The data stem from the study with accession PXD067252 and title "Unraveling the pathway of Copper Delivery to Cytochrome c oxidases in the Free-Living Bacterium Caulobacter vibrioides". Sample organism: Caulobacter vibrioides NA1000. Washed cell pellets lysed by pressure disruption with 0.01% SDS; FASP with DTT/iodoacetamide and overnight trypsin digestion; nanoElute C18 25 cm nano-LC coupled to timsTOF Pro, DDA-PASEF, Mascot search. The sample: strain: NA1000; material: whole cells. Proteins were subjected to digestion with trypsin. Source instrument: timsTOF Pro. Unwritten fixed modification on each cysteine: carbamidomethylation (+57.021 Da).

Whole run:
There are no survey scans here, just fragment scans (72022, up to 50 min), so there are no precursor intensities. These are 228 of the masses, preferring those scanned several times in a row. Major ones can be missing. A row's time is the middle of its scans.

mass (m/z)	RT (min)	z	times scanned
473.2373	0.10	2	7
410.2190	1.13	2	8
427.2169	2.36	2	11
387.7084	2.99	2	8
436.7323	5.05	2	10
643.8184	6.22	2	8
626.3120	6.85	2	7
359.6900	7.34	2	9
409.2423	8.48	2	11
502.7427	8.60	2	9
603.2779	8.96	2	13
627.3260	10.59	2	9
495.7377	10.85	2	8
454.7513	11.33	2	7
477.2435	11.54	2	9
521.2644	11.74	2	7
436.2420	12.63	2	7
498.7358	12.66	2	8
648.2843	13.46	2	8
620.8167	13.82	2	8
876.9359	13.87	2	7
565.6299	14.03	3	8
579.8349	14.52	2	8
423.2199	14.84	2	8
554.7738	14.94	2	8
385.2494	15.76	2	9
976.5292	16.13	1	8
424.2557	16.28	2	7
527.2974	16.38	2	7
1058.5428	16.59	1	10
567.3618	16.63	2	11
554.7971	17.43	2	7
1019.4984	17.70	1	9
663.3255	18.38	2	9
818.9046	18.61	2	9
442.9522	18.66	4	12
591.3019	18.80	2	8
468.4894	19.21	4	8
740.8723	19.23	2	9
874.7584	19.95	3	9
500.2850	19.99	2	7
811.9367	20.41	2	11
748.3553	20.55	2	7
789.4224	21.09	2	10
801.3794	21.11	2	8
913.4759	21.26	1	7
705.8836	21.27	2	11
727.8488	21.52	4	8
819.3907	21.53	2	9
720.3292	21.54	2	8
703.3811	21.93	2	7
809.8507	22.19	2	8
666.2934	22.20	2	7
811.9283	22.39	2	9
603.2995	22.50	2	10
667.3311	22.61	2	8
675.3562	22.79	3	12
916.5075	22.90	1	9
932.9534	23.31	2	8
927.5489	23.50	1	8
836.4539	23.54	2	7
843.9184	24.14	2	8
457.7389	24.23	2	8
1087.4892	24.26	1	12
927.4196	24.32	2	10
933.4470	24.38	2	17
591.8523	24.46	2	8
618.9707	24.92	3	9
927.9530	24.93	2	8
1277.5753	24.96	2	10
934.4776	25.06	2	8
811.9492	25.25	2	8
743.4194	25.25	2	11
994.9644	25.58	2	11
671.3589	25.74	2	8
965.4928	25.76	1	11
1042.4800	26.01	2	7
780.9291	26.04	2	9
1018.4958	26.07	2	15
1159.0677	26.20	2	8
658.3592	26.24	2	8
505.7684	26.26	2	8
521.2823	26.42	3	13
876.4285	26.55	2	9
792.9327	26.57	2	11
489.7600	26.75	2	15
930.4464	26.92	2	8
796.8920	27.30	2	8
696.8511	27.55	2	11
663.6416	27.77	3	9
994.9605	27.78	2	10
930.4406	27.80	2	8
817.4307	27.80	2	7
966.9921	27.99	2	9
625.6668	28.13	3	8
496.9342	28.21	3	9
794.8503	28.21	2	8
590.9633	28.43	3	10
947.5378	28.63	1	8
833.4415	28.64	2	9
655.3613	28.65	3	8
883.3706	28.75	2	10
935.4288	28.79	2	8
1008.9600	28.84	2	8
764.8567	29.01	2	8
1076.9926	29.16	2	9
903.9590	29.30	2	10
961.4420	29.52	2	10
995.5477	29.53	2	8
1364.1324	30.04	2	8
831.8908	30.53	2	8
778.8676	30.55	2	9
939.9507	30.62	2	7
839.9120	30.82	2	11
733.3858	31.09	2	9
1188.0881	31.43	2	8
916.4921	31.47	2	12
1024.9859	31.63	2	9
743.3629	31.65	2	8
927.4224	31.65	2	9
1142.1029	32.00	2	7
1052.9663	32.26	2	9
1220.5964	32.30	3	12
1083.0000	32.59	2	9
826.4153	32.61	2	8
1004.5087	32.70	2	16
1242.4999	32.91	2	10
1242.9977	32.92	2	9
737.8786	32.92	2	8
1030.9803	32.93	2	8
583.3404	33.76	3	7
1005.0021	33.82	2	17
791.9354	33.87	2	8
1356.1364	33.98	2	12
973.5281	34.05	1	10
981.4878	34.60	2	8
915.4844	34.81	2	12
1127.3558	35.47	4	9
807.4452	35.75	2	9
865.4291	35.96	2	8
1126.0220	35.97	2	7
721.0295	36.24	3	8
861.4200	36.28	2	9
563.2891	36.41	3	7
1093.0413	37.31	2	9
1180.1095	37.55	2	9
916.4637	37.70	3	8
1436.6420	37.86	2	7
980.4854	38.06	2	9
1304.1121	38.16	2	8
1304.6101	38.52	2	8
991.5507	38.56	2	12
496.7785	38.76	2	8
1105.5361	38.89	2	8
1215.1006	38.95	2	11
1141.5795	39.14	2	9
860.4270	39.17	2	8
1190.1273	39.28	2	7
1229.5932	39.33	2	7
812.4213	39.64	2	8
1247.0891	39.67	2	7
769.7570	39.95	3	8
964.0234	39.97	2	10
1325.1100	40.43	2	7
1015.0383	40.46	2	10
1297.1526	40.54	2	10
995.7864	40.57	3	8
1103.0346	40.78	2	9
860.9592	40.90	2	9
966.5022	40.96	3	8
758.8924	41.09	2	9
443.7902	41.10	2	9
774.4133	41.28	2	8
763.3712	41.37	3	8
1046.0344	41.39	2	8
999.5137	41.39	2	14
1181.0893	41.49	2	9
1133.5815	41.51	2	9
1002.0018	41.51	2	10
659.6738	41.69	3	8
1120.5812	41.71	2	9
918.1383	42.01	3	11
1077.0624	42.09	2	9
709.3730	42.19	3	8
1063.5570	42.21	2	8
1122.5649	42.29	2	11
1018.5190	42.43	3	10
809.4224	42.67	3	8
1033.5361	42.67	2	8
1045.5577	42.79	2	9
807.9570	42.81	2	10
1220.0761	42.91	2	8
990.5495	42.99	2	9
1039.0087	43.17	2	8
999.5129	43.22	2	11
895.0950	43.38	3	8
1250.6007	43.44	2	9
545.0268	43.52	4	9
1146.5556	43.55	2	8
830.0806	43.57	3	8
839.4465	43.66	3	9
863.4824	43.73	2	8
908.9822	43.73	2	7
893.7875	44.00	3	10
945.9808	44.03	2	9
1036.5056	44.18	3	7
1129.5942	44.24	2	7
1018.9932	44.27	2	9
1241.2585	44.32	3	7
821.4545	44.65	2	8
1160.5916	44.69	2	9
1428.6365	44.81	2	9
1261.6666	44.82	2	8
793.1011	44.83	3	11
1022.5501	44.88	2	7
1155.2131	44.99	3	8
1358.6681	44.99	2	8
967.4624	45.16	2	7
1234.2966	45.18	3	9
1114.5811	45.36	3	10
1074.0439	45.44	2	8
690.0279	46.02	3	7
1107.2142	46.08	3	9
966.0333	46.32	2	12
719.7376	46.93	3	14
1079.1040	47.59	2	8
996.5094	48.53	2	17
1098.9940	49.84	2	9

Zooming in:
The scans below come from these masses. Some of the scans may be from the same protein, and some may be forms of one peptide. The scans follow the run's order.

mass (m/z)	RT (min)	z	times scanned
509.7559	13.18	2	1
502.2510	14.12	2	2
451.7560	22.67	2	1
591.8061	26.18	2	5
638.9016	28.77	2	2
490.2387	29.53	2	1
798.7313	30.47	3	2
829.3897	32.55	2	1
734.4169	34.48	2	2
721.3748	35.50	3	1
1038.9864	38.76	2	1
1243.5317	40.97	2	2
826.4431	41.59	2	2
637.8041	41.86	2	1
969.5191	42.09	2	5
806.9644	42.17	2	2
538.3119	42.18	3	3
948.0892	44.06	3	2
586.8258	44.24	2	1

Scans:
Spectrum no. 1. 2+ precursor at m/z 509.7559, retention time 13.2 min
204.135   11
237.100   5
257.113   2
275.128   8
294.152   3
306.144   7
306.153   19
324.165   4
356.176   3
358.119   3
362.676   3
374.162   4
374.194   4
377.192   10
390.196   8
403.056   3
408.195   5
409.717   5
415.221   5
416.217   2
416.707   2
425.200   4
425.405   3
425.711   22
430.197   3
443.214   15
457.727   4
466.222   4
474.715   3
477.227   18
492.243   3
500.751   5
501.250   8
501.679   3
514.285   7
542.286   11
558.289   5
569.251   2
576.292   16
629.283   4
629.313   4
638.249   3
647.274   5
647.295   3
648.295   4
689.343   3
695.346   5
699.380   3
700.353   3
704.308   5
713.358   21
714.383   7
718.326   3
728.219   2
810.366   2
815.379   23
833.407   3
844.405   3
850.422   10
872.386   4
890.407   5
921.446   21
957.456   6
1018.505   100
Matched peaks: y2 at 204.135, b3 at 306.153, int HVS at 324.165, int HHV at 374.194, y4 at 390.196, b8++ at 408.195, a4 at 415.221, y8-H2O++ at 416.707, b4-H2O at 425.200, y8++ at 425.711, b4 at 443.214, y5 at 477.227, parent-H2O++ at 500.751, parent-NH3++ at 501.250, a5 at 514.285, b5 at 542.286, y6-H2O at 558.289, y6 at 576.292, b6 at 629.313, y7-H2O at 695.346, b7 at 700.353, y7 at 713.358, b8 at 815.379, a9 at 844.405, y8 at 850.422, b9 at 872.386, y9 at 921.446, parent at 1018.505
Peptide: PAHHVSADGK (confidence 99%)
From: NADH-quinone oxidoreductase chain E (nuoE, A0A0H3C808)

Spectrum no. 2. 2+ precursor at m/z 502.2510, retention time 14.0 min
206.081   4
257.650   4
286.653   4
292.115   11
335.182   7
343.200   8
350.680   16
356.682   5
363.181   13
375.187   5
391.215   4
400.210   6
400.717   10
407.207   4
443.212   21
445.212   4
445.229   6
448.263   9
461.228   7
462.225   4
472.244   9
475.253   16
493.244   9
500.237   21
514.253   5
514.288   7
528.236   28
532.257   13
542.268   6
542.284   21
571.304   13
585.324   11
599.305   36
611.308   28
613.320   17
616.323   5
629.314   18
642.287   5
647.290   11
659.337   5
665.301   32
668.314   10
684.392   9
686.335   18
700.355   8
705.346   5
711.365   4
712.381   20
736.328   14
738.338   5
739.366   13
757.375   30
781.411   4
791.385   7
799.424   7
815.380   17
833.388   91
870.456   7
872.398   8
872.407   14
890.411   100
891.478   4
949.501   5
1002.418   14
Matched peaks: y3 at 292.115, b8-H2O++ at 391.215, b8++ at 400.210, int PAHH at 443.212, int AHHV at 445.229, int HHVS at 461.228, parent-H2O++ at 493.244, y5 at 528.236, int PAHHV at 542.284, a6 at 585.324, b6 at 613.320, int PAHHVS at 629.314, y6-H2O at 647.290, y6 at 665.301, a7 at 684.392, b7 at 712.381, y7 at 736.328, b8-H2O at 781.411, b8 at 799.424, y8-H2O at 815.380, y8 at 833.388, b9 at 870.456, y9-H2O at 872.398, y9 at 890.411
Peptide: IGPAHHVSAD (confidence 99%)
From: NADH-quinone oxidoreductase chain E (nuoE, A0A0H3C808)

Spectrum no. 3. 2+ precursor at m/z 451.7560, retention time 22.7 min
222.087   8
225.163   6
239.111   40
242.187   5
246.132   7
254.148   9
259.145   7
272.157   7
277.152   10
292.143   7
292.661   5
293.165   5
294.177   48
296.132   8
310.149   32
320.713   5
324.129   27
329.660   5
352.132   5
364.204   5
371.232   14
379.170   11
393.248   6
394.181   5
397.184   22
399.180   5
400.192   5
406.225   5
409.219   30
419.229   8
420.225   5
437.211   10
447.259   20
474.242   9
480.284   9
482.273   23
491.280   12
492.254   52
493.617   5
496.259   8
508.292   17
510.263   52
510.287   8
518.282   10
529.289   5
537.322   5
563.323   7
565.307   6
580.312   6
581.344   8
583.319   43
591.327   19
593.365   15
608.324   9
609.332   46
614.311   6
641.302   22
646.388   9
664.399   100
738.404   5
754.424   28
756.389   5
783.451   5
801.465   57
Matched peaks: b2 at 239.111, int ASL-H2O at 254.148, int ASL at 272.157, y2-NH3 at 277.152, b3-H2O at 292.143, y2 at 294.177, int HAS at 296.132, b3 at 310.149, b4-H2O at 379.170, y3 at 393.248, b4 at 397.184, int HASL at 409.219, int SLVF at 447.259, a5 at 482.273, b5-H2O at 492.254, b5 at 510.263, b6-H2O at 591.327, y5 at 593.365, b6 at 609.332, y6-H2O at 646.388, y6 at 664.399, b7-H2O at 738.404, b7 at 756.389, y7-H2O at 783.451, y7 at 801.465
Peptide: THASLVFK (confidence 99%)
From: YceI-like domain protein (CCNA_02692, A0A0H3CB88)

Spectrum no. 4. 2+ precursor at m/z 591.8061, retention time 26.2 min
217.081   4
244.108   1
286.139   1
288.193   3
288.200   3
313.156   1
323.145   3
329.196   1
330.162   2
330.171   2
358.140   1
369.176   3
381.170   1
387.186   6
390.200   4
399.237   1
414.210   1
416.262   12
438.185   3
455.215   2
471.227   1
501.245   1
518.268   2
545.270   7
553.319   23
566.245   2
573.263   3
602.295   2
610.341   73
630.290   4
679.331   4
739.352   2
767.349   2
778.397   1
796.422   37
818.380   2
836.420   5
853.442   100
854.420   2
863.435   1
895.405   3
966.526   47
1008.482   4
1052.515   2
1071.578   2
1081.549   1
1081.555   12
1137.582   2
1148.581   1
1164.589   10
Matched peaks: b2 at 217.081, int GW at 244.108, int DIG at 286.139, y2 at 288.200, int GHQ at 323.145, b3 at 330.162, b4-H2O at 369.176, b4 at 387.186, y6-NH3++ at 390.200, y3-NH3 at 399.237, int IGWG at 414.210, y3 at 416.262, int GWGH at 438.185, a5 at 545.270, y4 at 553.319, b5 at 573.263, a6 at 602.295, y5 at 610.341, b6 at 630.290, a7 at 739.352, b7 at 767.349, y6 at 796.422, y7-NH3 at 836.420, y7 at 853.442, b8 at 895.405, y8 at 966.526, b9 at 1008.482, y9 at 1081.555
Peptide: TDIGWGHQIR (confidence 99%)
From: Peptide chain release factor 2 (prfB, B8GWM3)

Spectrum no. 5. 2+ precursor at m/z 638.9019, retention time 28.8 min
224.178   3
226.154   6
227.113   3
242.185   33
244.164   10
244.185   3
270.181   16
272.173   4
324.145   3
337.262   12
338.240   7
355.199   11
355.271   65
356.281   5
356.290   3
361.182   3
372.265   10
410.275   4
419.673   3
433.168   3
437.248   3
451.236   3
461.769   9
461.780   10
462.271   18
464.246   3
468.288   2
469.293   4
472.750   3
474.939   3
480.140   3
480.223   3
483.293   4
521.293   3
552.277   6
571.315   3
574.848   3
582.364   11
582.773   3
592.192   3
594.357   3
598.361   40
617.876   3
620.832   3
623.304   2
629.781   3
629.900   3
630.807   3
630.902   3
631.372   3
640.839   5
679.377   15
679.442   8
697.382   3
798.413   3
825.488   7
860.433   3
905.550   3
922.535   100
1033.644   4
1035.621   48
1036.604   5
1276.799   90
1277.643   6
Matched peaks: b2-H2O at 224.178, y2-H2O at 226.154, b2 at 242.185, y2 at 244.164, b3-H2O at 337.262, b3-NH3 at 338.240, int PEK at 355.199, b3 at 355.271, y3 at 372.265, y8++ at 461.769, y4-H2O at 483.293, y10++ at 582.364, y5 at 598.361, parent-H2O++ at 629.900, int PNLPEK at 679.377, b6 at 679.442, y7 at 825.488, b8 at 905.550, y8 at 922.535, b9 at 1033.644, y9 at 1035.621, parent at 1276.799
Peptide: IKIPNLPEKPK (confidence 99%)
From: NADH-quinone oxidoreductase chain E (nuoE, A0A0H3C808)

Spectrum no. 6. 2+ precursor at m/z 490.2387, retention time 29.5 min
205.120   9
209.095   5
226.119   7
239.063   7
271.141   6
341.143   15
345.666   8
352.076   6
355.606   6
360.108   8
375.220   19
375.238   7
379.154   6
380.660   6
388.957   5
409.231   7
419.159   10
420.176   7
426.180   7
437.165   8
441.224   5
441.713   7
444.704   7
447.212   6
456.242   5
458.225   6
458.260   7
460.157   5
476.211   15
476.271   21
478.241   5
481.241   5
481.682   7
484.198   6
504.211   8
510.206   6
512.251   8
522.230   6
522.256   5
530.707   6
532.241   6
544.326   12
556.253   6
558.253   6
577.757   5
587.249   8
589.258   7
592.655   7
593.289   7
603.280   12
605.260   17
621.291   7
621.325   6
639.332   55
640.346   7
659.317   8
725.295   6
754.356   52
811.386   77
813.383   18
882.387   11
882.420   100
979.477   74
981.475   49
Matched peaks: b3 at 226.119, b4 at 341.143, y3 at 375.220, int GDYT at 437.165, y8++ at 441.713, y4-H2O at 458.260, a5 at 476.211, y4 at 476.271, parent-H2O++ at 481.241, b5 at 504.211, b6-H2O at 587.249, b6 at 605.260, y5-H2O at 621.325, y5 at 639.332, y6 at 754.356, y7 at 811.386, y8 at 882.420, parent at 979.477
Peptide: PAGDYTLDK (confidence 99%)
From: YceI-like domain protein (CCNA_02692, A0A0H3CB88)

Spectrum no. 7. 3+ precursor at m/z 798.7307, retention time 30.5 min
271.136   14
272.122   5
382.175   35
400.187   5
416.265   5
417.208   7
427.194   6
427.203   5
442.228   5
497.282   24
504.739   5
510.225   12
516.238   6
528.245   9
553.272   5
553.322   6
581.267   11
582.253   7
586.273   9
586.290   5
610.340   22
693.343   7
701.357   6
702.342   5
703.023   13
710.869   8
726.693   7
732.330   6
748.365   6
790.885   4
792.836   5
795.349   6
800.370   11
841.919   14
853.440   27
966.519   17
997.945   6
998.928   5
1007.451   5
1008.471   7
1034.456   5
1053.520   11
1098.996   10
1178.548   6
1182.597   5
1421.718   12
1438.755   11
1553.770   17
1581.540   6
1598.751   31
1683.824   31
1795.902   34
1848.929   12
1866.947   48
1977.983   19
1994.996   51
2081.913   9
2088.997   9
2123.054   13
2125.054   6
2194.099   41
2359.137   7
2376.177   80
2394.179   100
Relative to scan 4, this peptide measures about 1211.57 Da heavier. The peaks in common include that scan's y3, y4, y5, y7 and y8. Shifted by that mass: scan 4's b4 to 1598.751 (b15 here).
Matched peaks: b3 at 272.122, b4-H2O at 382.175, b4 at 400.187, y3 at 416.265, int QALE at 442.228, b5-H2O at 510.225, b5 at 528.245, y4 at 553.322, b6-H2O at 581.267, b6-NH3 at 582.253, y5 at 610.340, y12-H2O++ at 710.869, b15-H2O++ at 790.885, y14++ at 841.919, y7 at 853.440, y8 at 966.519, y18-NH3++ at 1053.520, y10 at 1182.597, y12-NH3 at 1421.718, y12 at 1438.755, y13 at 1553.770, b15 at 1598.751, y15 at 1795.902, y16-H2O at 1848.929, y16 at 1866.947, y17-NH3 at 1977.983, y17 at 1994.996, b19-H2O at 2088.997, y18 at 2123.054, y19 at 2194.099, parent at 2394.179
Peptide: EAAQQALEDQKTDIGWGHQIR (confidence 99%)
From: Peptide chain release factor 2 (prfB, B8GWM3)

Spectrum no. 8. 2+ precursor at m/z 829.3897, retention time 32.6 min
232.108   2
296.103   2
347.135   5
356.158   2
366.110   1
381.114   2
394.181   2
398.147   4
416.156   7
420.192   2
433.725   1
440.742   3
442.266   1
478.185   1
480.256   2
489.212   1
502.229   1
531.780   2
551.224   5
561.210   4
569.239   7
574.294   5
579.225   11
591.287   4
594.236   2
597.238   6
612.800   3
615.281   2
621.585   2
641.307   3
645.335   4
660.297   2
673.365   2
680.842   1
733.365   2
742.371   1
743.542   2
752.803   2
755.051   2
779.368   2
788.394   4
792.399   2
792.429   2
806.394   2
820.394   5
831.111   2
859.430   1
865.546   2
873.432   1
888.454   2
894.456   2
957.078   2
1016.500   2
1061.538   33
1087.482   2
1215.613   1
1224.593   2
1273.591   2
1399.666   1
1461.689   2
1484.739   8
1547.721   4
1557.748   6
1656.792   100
Matched peaks: b7 at 641.307, y7 at 673.365, y16++ at 779.368, y8 at 788.394, parent-NH3++ at 820.394, y10 at 1016.500, y12 at 1215.613, y16 at 1557.748
Peptide: VPMGGQAEVDAAVDAAR picked at isotope +1 (confidence 20%) or VPMGGQ[+0.9840]AEVDAAVDAAR (confidence 15%) or another sequence or form (confidence 65%)
From: Alpha-ketoglutaric semialdehyde dehydrogenase xylA (xylA, A0A0H3C801), if the peptide is right

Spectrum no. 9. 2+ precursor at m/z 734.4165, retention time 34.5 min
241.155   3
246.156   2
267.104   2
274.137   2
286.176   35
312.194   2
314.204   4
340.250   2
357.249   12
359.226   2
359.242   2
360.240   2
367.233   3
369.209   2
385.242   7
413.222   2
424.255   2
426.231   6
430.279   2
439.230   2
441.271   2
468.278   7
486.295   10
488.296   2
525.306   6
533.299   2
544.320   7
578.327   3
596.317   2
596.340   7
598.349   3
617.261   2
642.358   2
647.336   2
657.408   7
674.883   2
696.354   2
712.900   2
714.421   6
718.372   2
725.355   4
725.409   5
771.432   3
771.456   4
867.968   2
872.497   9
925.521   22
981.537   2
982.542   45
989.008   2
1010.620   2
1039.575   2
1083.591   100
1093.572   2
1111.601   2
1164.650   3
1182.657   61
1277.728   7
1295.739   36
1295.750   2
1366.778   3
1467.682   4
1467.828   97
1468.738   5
Matched peaks: -
Peptide: not identified

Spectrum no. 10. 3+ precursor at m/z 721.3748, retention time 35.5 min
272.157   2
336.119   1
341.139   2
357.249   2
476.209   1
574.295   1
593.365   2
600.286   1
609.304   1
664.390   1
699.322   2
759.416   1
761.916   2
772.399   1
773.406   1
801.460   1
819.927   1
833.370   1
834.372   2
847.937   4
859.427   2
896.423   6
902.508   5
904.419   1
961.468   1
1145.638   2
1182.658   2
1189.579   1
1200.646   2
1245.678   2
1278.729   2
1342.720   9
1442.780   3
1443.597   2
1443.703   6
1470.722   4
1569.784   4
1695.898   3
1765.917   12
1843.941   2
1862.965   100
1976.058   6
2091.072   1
Against scan 3, this peptide measures about 1259.61 Da heavier. Recurring here: scan 3's y5, y6 and y7. Shifted by that mass: that scan's b3 to 1569.784 (b15 here).
Matched peaks: a3 at 272.157, int GDY at 336.119, y5 at 593.365, y6 at 664.390, y13++ at 761.916, y7 at 801.460, y15++ at 847.937, y8 at 902.508, b9 at 904.419, y10 at 1145.638, y12-NH3 at 1342.720, b15 at 1569.784, y16 at 1765.917, y17 at 1862.965, y18 at 1976.058, y19 at 2091.072
Peptide: ADIPAGDYTLDKTHASLVFK (confidence 99%)
From: YceI-like domain protein (CCNA_02692, A0A0H3CB88)

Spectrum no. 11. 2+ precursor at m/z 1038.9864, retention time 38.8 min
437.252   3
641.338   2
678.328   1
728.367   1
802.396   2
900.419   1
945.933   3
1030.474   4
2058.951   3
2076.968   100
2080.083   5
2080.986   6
Matched peaks: b4 at 437.252, b6 at 641.338, b7 at 728.367, y8 at 900.419, y17++ at 945.933, parent-NH3++ at 1030.474, parent at 2076.968
Peptide: VSHLGFSNYTASFADFDAK (confidence 90%)
From: YceI-like domain protein (CCNA_02692, A0A0H3CB88)

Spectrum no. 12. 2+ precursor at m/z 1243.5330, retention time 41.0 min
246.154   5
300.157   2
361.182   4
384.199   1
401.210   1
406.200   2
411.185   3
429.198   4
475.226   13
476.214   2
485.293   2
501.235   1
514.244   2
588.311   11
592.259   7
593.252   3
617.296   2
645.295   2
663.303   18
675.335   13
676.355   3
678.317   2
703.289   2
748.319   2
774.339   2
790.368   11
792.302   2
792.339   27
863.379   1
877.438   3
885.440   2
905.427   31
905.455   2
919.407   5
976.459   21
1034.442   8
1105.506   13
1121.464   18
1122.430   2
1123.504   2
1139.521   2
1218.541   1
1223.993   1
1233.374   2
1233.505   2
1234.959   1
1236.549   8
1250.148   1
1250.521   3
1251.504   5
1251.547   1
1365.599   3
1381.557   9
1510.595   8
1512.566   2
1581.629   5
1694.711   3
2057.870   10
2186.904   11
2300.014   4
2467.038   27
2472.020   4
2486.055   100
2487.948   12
Matched peaks: y2 at 246.154, b3 at 300.157, y3 at 361.182, int LEY at 406.200, b4-H2O at 411.185, b4 at 429.198, y4 at 475.226, y5 at 588.311, b5 at 592.259, b6-H2O at 645.295, b6 at 663.303, y6 at 675.335, b7-H2O at 774.339, y7 at 790.368, b7 at 792.339, b8 at 905.427, y8 at 919.407, b9 at 976.459, y9 at 1034.442, b10 at 1105.506, y10 at 1121.464, b11-H2O at 1218.541, y11-NH3 at 1233.505, b11 at 1236.549, y11 at 1250.521, b12 at 1365.599, y12 at 1381.557, y13 at 1510.595, y14 at 1581.629, y15 at 1694.711, y18 at 2057.870, y19 at 2186.904, y20 at 2300.014, parent at 2486.055
Peptide: DALEYAELAEMESDEDSLNDAR (confidence 99%)
From: Peptide chain release factor 2 (prfB, B8GWM3)

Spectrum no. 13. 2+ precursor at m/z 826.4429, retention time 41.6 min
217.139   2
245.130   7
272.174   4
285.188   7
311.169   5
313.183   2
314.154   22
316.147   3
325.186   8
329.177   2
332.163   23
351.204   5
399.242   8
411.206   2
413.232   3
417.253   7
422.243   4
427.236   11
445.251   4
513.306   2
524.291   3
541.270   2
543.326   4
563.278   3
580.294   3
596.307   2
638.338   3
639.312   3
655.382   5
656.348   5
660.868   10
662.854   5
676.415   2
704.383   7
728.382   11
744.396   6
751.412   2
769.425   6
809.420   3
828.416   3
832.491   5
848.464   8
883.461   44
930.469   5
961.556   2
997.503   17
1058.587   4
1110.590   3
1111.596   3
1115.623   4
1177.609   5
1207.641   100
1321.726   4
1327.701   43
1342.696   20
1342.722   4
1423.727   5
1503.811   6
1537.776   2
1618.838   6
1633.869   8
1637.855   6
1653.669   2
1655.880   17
Matched peaks: a2 at 217.139, b2 at 245.130, y2 at 272.174, b3-H2O at 314.154, int PLN at 325.186, b3 at 332.163, a4 at 417.253, b4-H2O at 427.236, b4 at 445.251, b5-H2O at 524.291, y5 at 543.326, b6 at 655.382, y12++ at 660.868, y13++ at 704.383, b7-H2O at 751.412, b7 at 769.425, b8-H2O at 848.464, y8 at 883.461, y9 at 997.503, y10 at 1110.590, y10 13C at 1111.596, y11 at 1207.641, y14-NH3 at 1503.811
Peptide: MLSLPLNPENTGLPR (confidence 99%)
From: Octanoyltransferase (lipB, A0A0H3C8M0)

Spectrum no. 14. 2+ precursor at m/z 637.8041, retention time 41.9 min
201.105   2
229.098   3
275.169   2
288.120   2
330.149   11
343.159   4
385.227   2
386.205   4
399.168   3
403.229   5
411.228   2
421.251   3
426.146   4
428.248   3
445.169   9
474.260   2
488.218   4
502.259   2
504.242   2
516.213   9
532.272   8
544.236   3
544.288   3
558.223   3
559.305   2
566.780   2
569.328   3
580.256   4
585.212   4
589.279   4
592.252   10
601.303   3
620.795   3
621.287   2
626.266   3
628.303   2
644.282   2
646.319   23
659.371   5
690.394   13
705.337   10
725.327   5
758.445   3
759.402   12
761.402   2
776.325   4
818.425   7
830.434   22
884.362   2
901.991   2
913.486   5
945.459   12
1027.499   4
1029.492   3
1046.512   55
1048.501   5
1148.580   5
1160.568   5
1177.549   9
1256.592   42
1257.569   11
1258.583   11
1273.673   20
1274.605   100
Matched peaks: a2 at 201.105, b2 at 229.098, y2 at 275.169, int TDA at 288.120, b3 at 330.149, y3-NH3 at 386.205, y3 at 403.229, b4 at 445.169, a5 at 488.218, b5 at 516.213, y4 at 532.272, y10++ at 589.279, y5-H2O at 628.303, y5 at 646.319, b7-H2O at 725.327, y6 at 759.402, y7 at 830.434, y8 at 945.459, y9-NH3 at 1029.492, y9 at 1046.512, y10 at 1177.549, parent at 1274.605
Peptide: PMTDALNEQQK (confidence 99%)
From: 3-oxoacyl-[acyl-carrier-protein] reductase (CCNA_01747, A0A0H3C8Q3)

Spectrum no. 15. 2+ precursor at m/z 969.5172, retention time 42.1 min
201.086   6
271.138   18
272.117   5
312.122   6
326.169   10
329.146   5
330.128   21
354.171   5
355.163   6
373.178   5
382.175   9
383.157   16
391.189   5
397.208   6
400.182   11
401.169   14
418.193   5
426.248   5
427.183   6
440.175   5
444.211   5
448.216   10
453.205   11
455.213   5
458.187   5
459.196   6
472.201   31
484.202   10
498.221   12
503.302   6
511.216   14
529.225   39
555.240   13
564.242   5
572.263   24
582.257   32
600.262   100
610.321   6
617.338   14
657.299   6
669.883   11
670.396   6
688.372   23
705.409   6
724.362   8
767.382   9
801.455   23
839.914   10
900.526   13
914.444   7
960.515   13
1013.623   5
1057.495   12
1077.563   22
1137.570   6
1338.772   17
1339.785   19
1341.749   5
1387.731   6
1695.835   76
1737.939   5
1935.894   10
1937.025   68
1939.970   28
Matched peaks: b2 at 201.086, int AAGA at 271.138, b3-H2O at 312.122, int PLD at 326.169, int EAAG at 329.146, b3 at 330.128, b4-H2O at 383.157, int APLD at 397.208, b4 at 401.169, a5 at 444.211, b5 at 472.201, b6-H2O at 511.216, b6 at 529.225, a7 at 572.263, b7-H2O at 582.257, b7 at 600.262, y6 at 617.338, y13++ at 669.883, y7 at 688.372, y14++ at 705.409, y8 at 801.455, y9 at 900.526, parent-H2O++ at 960.515, y10 at 1013.623, b12 at 1137.570, y13 at 1338.772, y13 13C at 1339.785, y18 at 1737.939
Peptide: AEEAAGAPLDIVIANAGVTR (confidence 99%)
From: 3-oxoacyl-[acyl-carrier-protein] reductase (CCNA_01747, A0A0H3C8Q3)
Likely interfering peptide: LMPNGGSLITMTYLGSER [z=2] - y4 at 448.216, b7 at 657.299, y6 at 724.362, y9 at 1057.495, y16 at 1695.835

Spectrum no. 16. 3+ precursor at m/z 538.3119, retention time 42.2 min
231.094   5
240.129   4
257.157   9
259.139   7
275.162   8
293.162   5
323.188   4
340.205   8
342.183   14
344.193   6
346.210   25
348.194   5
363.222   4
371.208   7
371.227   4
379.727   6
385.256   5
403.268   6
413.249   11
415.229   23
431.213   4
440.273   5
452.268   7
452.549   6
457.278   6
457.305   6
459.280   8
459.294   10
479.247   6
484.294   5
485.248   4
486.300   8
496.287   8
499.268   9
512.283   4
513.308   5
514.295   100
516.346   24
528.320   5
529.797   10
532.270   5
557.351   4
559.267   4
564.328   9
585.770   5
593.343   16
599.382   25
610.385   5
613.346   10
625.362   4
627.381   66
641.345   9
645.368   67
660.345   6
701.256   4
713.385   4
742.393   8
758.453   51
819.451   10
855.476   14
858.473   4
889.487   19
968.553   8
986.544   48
Matched peaks: b2-NH3 at 240.129, b2 at 257.157, y5++ at 323.188, int IPM at 342.183, b3 at 344.193, y3 at 346.210, int WLA at 371.208, int SAVI at 371.227, y6++ at 379.727, b4 at 415.229, y4 at 459.294, a5 at 486.300, b5-H2O at 496.287, b5 at 514.295, a6 at 599.382, b11-H2O++ at 625.362, b6 at 627.381, int PMLWL at 641.345, y5 at 645.368, y6 at 758.453, b8 at 855.476, y7 at 889.487, b9 at 968.553, y8 at 986.544
Peptide: KQSAVIPMLWLAQK (confidence 99%)
From: NADH-quinone oxidoreductase chain E (nuoE, A0A0H3C808)

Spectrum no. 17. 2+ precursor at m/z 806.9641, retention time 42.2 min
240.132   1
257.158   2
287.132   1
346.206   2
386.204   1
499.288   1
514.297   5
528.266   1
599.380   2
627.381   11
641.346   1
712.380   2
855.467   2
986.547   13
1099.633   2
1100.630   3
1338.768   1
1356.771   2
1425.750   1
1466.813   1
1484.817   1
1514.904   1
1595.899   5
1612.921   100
Same neutral mass as scan 16, at another charge and at about the same time. Shared peaks include that scan's b2, b5, b6, b8, y3 and y8.
Matched peaks: b2-NH3 at 240.132, b2 at 257.158, int QSA at 287.132, y3 at 346.206, int QSAV at 386.204, b5 at 514.297, int PMLW at 528.266, b6 at 627.381, int PMLWL at 641.346, int PMLWLA at 712.380, b8 at 855.467, y8 at 986.547, y9 at 1099.633, y9 13C at 1100.630, b12 at 1338.768, y12 at 1356.771, b13 at 1466.813, y13 at 1484.817, parent at 1612.921
Peptide: KQSAVIPMLWLAQK (confidence 99%)
From: NADH-quinone oxidoreductase chain E (nuoE, A0A0H3C808)

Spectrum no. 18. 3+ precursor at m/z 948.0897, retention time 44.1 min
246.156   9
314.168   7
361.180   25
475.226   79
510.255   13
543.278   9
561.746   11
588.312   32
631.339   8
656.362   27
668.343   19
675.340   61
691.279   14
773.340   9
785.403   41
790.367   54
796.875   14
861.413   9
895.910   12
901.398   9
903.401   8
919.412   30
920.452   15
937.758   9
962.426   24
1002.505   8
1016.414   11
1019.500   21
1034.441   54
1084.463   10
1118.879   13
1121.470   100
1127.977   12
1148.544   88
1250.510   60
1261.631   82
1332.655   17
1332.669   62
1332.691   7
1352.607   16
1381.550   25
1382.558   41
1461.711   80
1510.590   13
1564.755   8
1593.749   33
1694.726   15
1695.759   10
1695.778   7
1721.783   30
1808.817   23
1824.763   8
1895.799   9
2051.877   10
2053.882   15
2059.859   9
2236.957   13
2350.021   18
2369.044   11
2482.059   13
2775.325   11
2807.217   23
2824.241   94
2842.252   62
Compared with scan 12, this peptide measures about 356.20 Da heavier. The peaks in common include scan 12's y7, y8, y9, y10, y11, y12, y13 and y15. Moved by the same mass: that scan's b3 to 656.362 (b6 here), b4 to 785.403 (b7 here), b6 to 1019.500 (b9 here), b7 to 1148.544 (b10 here), b8 to 1261.631 (b11 here).
Matched peaks: y2 at 246.156, int ALE at 314.168, y3 at 361.180, y4 at 475.226, b9++ at 510.255, b5 at 543.278, y5 at 588.312, b6 at 656.362, y6 at 675.340, y12++ at 691.279, y7-NH3 at 773.340, b7 at 785.403, y7 at 790.367, b14++ at 796.875, b15++ at 861.413, b16-H2O++ at 895.910, y8-H2O at 901.398, y8 at 919.412, b17++ at 962.426, y9-H2O at 1016.414, b9 at 1019.500, y9 at 1034.441, b19++ at 1084.463, y10 at 1121.470, b20++ at 1127.977, b10 at 1148.544, y11 at 1250.510, b11 at 1261.631, b12 at 1332.669, y12 at 1381.550, y12 13C at 1382.558, b13 at 1461.711, y13 at 1510.590, y15 at 1694.726, b15 at 1721.783, b16 at 1808.817, b20-H2O at 2236.957, b21-H2O at 2350.021, b22 at 2482.059, parent at 2842.252
Peptide: DLKDALEYAELAEMESDEDSLNDAR (confidence 99%)
From: Peptide chain release factor 2 (prfB, B8GWM3)

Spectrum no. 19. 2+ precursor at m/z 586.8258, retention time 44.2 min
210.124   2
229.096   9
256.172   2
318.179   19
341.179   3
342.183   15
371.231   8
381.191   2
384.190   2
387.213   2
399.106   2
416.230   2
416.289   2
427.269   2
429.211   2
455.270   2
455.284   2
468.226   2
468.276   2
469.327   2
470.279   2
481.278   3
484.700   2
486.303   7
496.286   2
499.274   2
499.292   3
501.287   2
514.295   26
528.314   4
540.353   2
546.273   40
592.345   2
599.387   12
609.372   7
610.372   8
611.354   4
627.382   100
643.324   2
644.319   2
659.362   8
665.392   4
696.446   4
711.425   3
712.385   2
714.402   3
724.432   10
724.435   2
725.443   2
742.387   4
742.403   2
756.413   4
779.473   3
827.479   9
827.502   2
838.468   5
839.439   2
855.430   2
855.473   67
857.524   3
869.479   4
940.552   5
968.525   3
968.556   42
Compared with scan 17, this peptide measures about 440.28 Da lighter. Shared peaks include that scan's b5, b6 and b8. Moved by the same mass: scan 17's y8 to 546.273 (y4 here), y9 to 659.362 (y5 here).
Matched peaks: y2 at 318.179, int IPM at 342.183, int SAVI at 371.231, int IPML at 455.270, a5 at 486.303, b5-H2O at 496.286, b5 at 514.295, y4 at 546.273, a6 at 599.387, b6-H2O at 609.372, b6 at 627.382, y5 at 659.362, b7 at 724.435, a8 at 827.479, b8 at 855.473, b9 at 968.556
Peptide: KQSAVIPMLW (confidence 98%)
From: NADH-quinone oxidoreductase chain E (nuoE, A0A0H3C808)

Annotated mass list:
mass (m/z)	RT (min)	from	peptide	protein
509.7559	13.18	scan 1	PAHHVSADGK	nuoE
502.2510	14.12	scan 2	IGPAHHVSAD	nuoE
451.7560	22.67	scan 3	THASLVFK	YceI-like domain protein (A0A0H3CB88)
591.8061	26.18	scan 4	TDIGWGHQIR	prfB
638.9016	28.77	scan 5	IKIPNLPEKPK	nuoE
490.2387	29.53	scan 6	PAGDYTLDK	YceI-like domain protein (A0A0H3CB88)
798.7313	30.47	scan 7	EAAQQALEDQKTDIGWGHQIR	prfB
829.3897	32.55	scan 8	VPMGGQAEVDAAVDAAR picked at isotope +1 (only a guess)	xylA, if the peptide is right
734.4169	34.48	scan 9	unknown	-
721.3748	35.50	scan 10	ADIPAGDYTLDKTHASLVFK	YceI-like domain protein (A0A0H3CB88)
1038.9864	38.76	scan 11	VSHLGFSNYTASFADFDAK	YceI-like domain protein (A0A0H3CB88)
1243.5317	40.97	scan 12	DALEYAELAEMESDEDSLNDAR	prfB
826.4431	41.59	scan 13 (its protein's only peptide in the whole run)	MLSLPLNPENTGLPR	lipB (rests on one peptide)
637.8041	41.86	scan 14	PMTDALNEQQK	3-oxoacyl-[acyl-carrier-protein] reductase (A0A0H3C8Q3)
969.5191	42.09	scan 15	AEEAAGAPLDIVIANAGVTR	3-oxoacyl-[acyl-carrier-protein] reductase (A0A0H3C8Q3)
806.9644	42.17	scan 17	KQSAVIPMLWLAQK	nuoE
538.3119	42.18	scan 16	KQSAVIPMLWLAQK	nuoE
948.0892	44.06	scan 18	DLKDALEYAELAEMESDEDSLNDAR	prfB
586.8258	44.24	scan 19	KQSAVIPMLW	nuoE

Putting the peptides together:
- Scans 1, 2, 5, 16, 17 and 19: 5 peptides of NADH-quinone oxidoreductase chain E (nuoE, A0A0H3C808). These scans cover residues 36-49, 118-129 and 209-219 of its 228 residues.
- Scans 3, 6, 10 and 11: 4 peptides of YceI-like domain protein (CCNA_02692, A0A0H3CB88). These scans cover residues 41-79 of its 230 residues.
- Scans 4, 7, 12 and 18: 4 peptides of Peptide chain release factor 2 (prfB, B8GWM3). These scans cover residues 71-95 and 299-319 of its 371 residues.
- Scans 14 and 15: 2 peptides of 3-oxoacyl-[acyl-carrier-protein] reductase (CCNA_01747, A0A0H3C8Q3). These scans cover residues 74-93 and 189-199 of its 246 residues.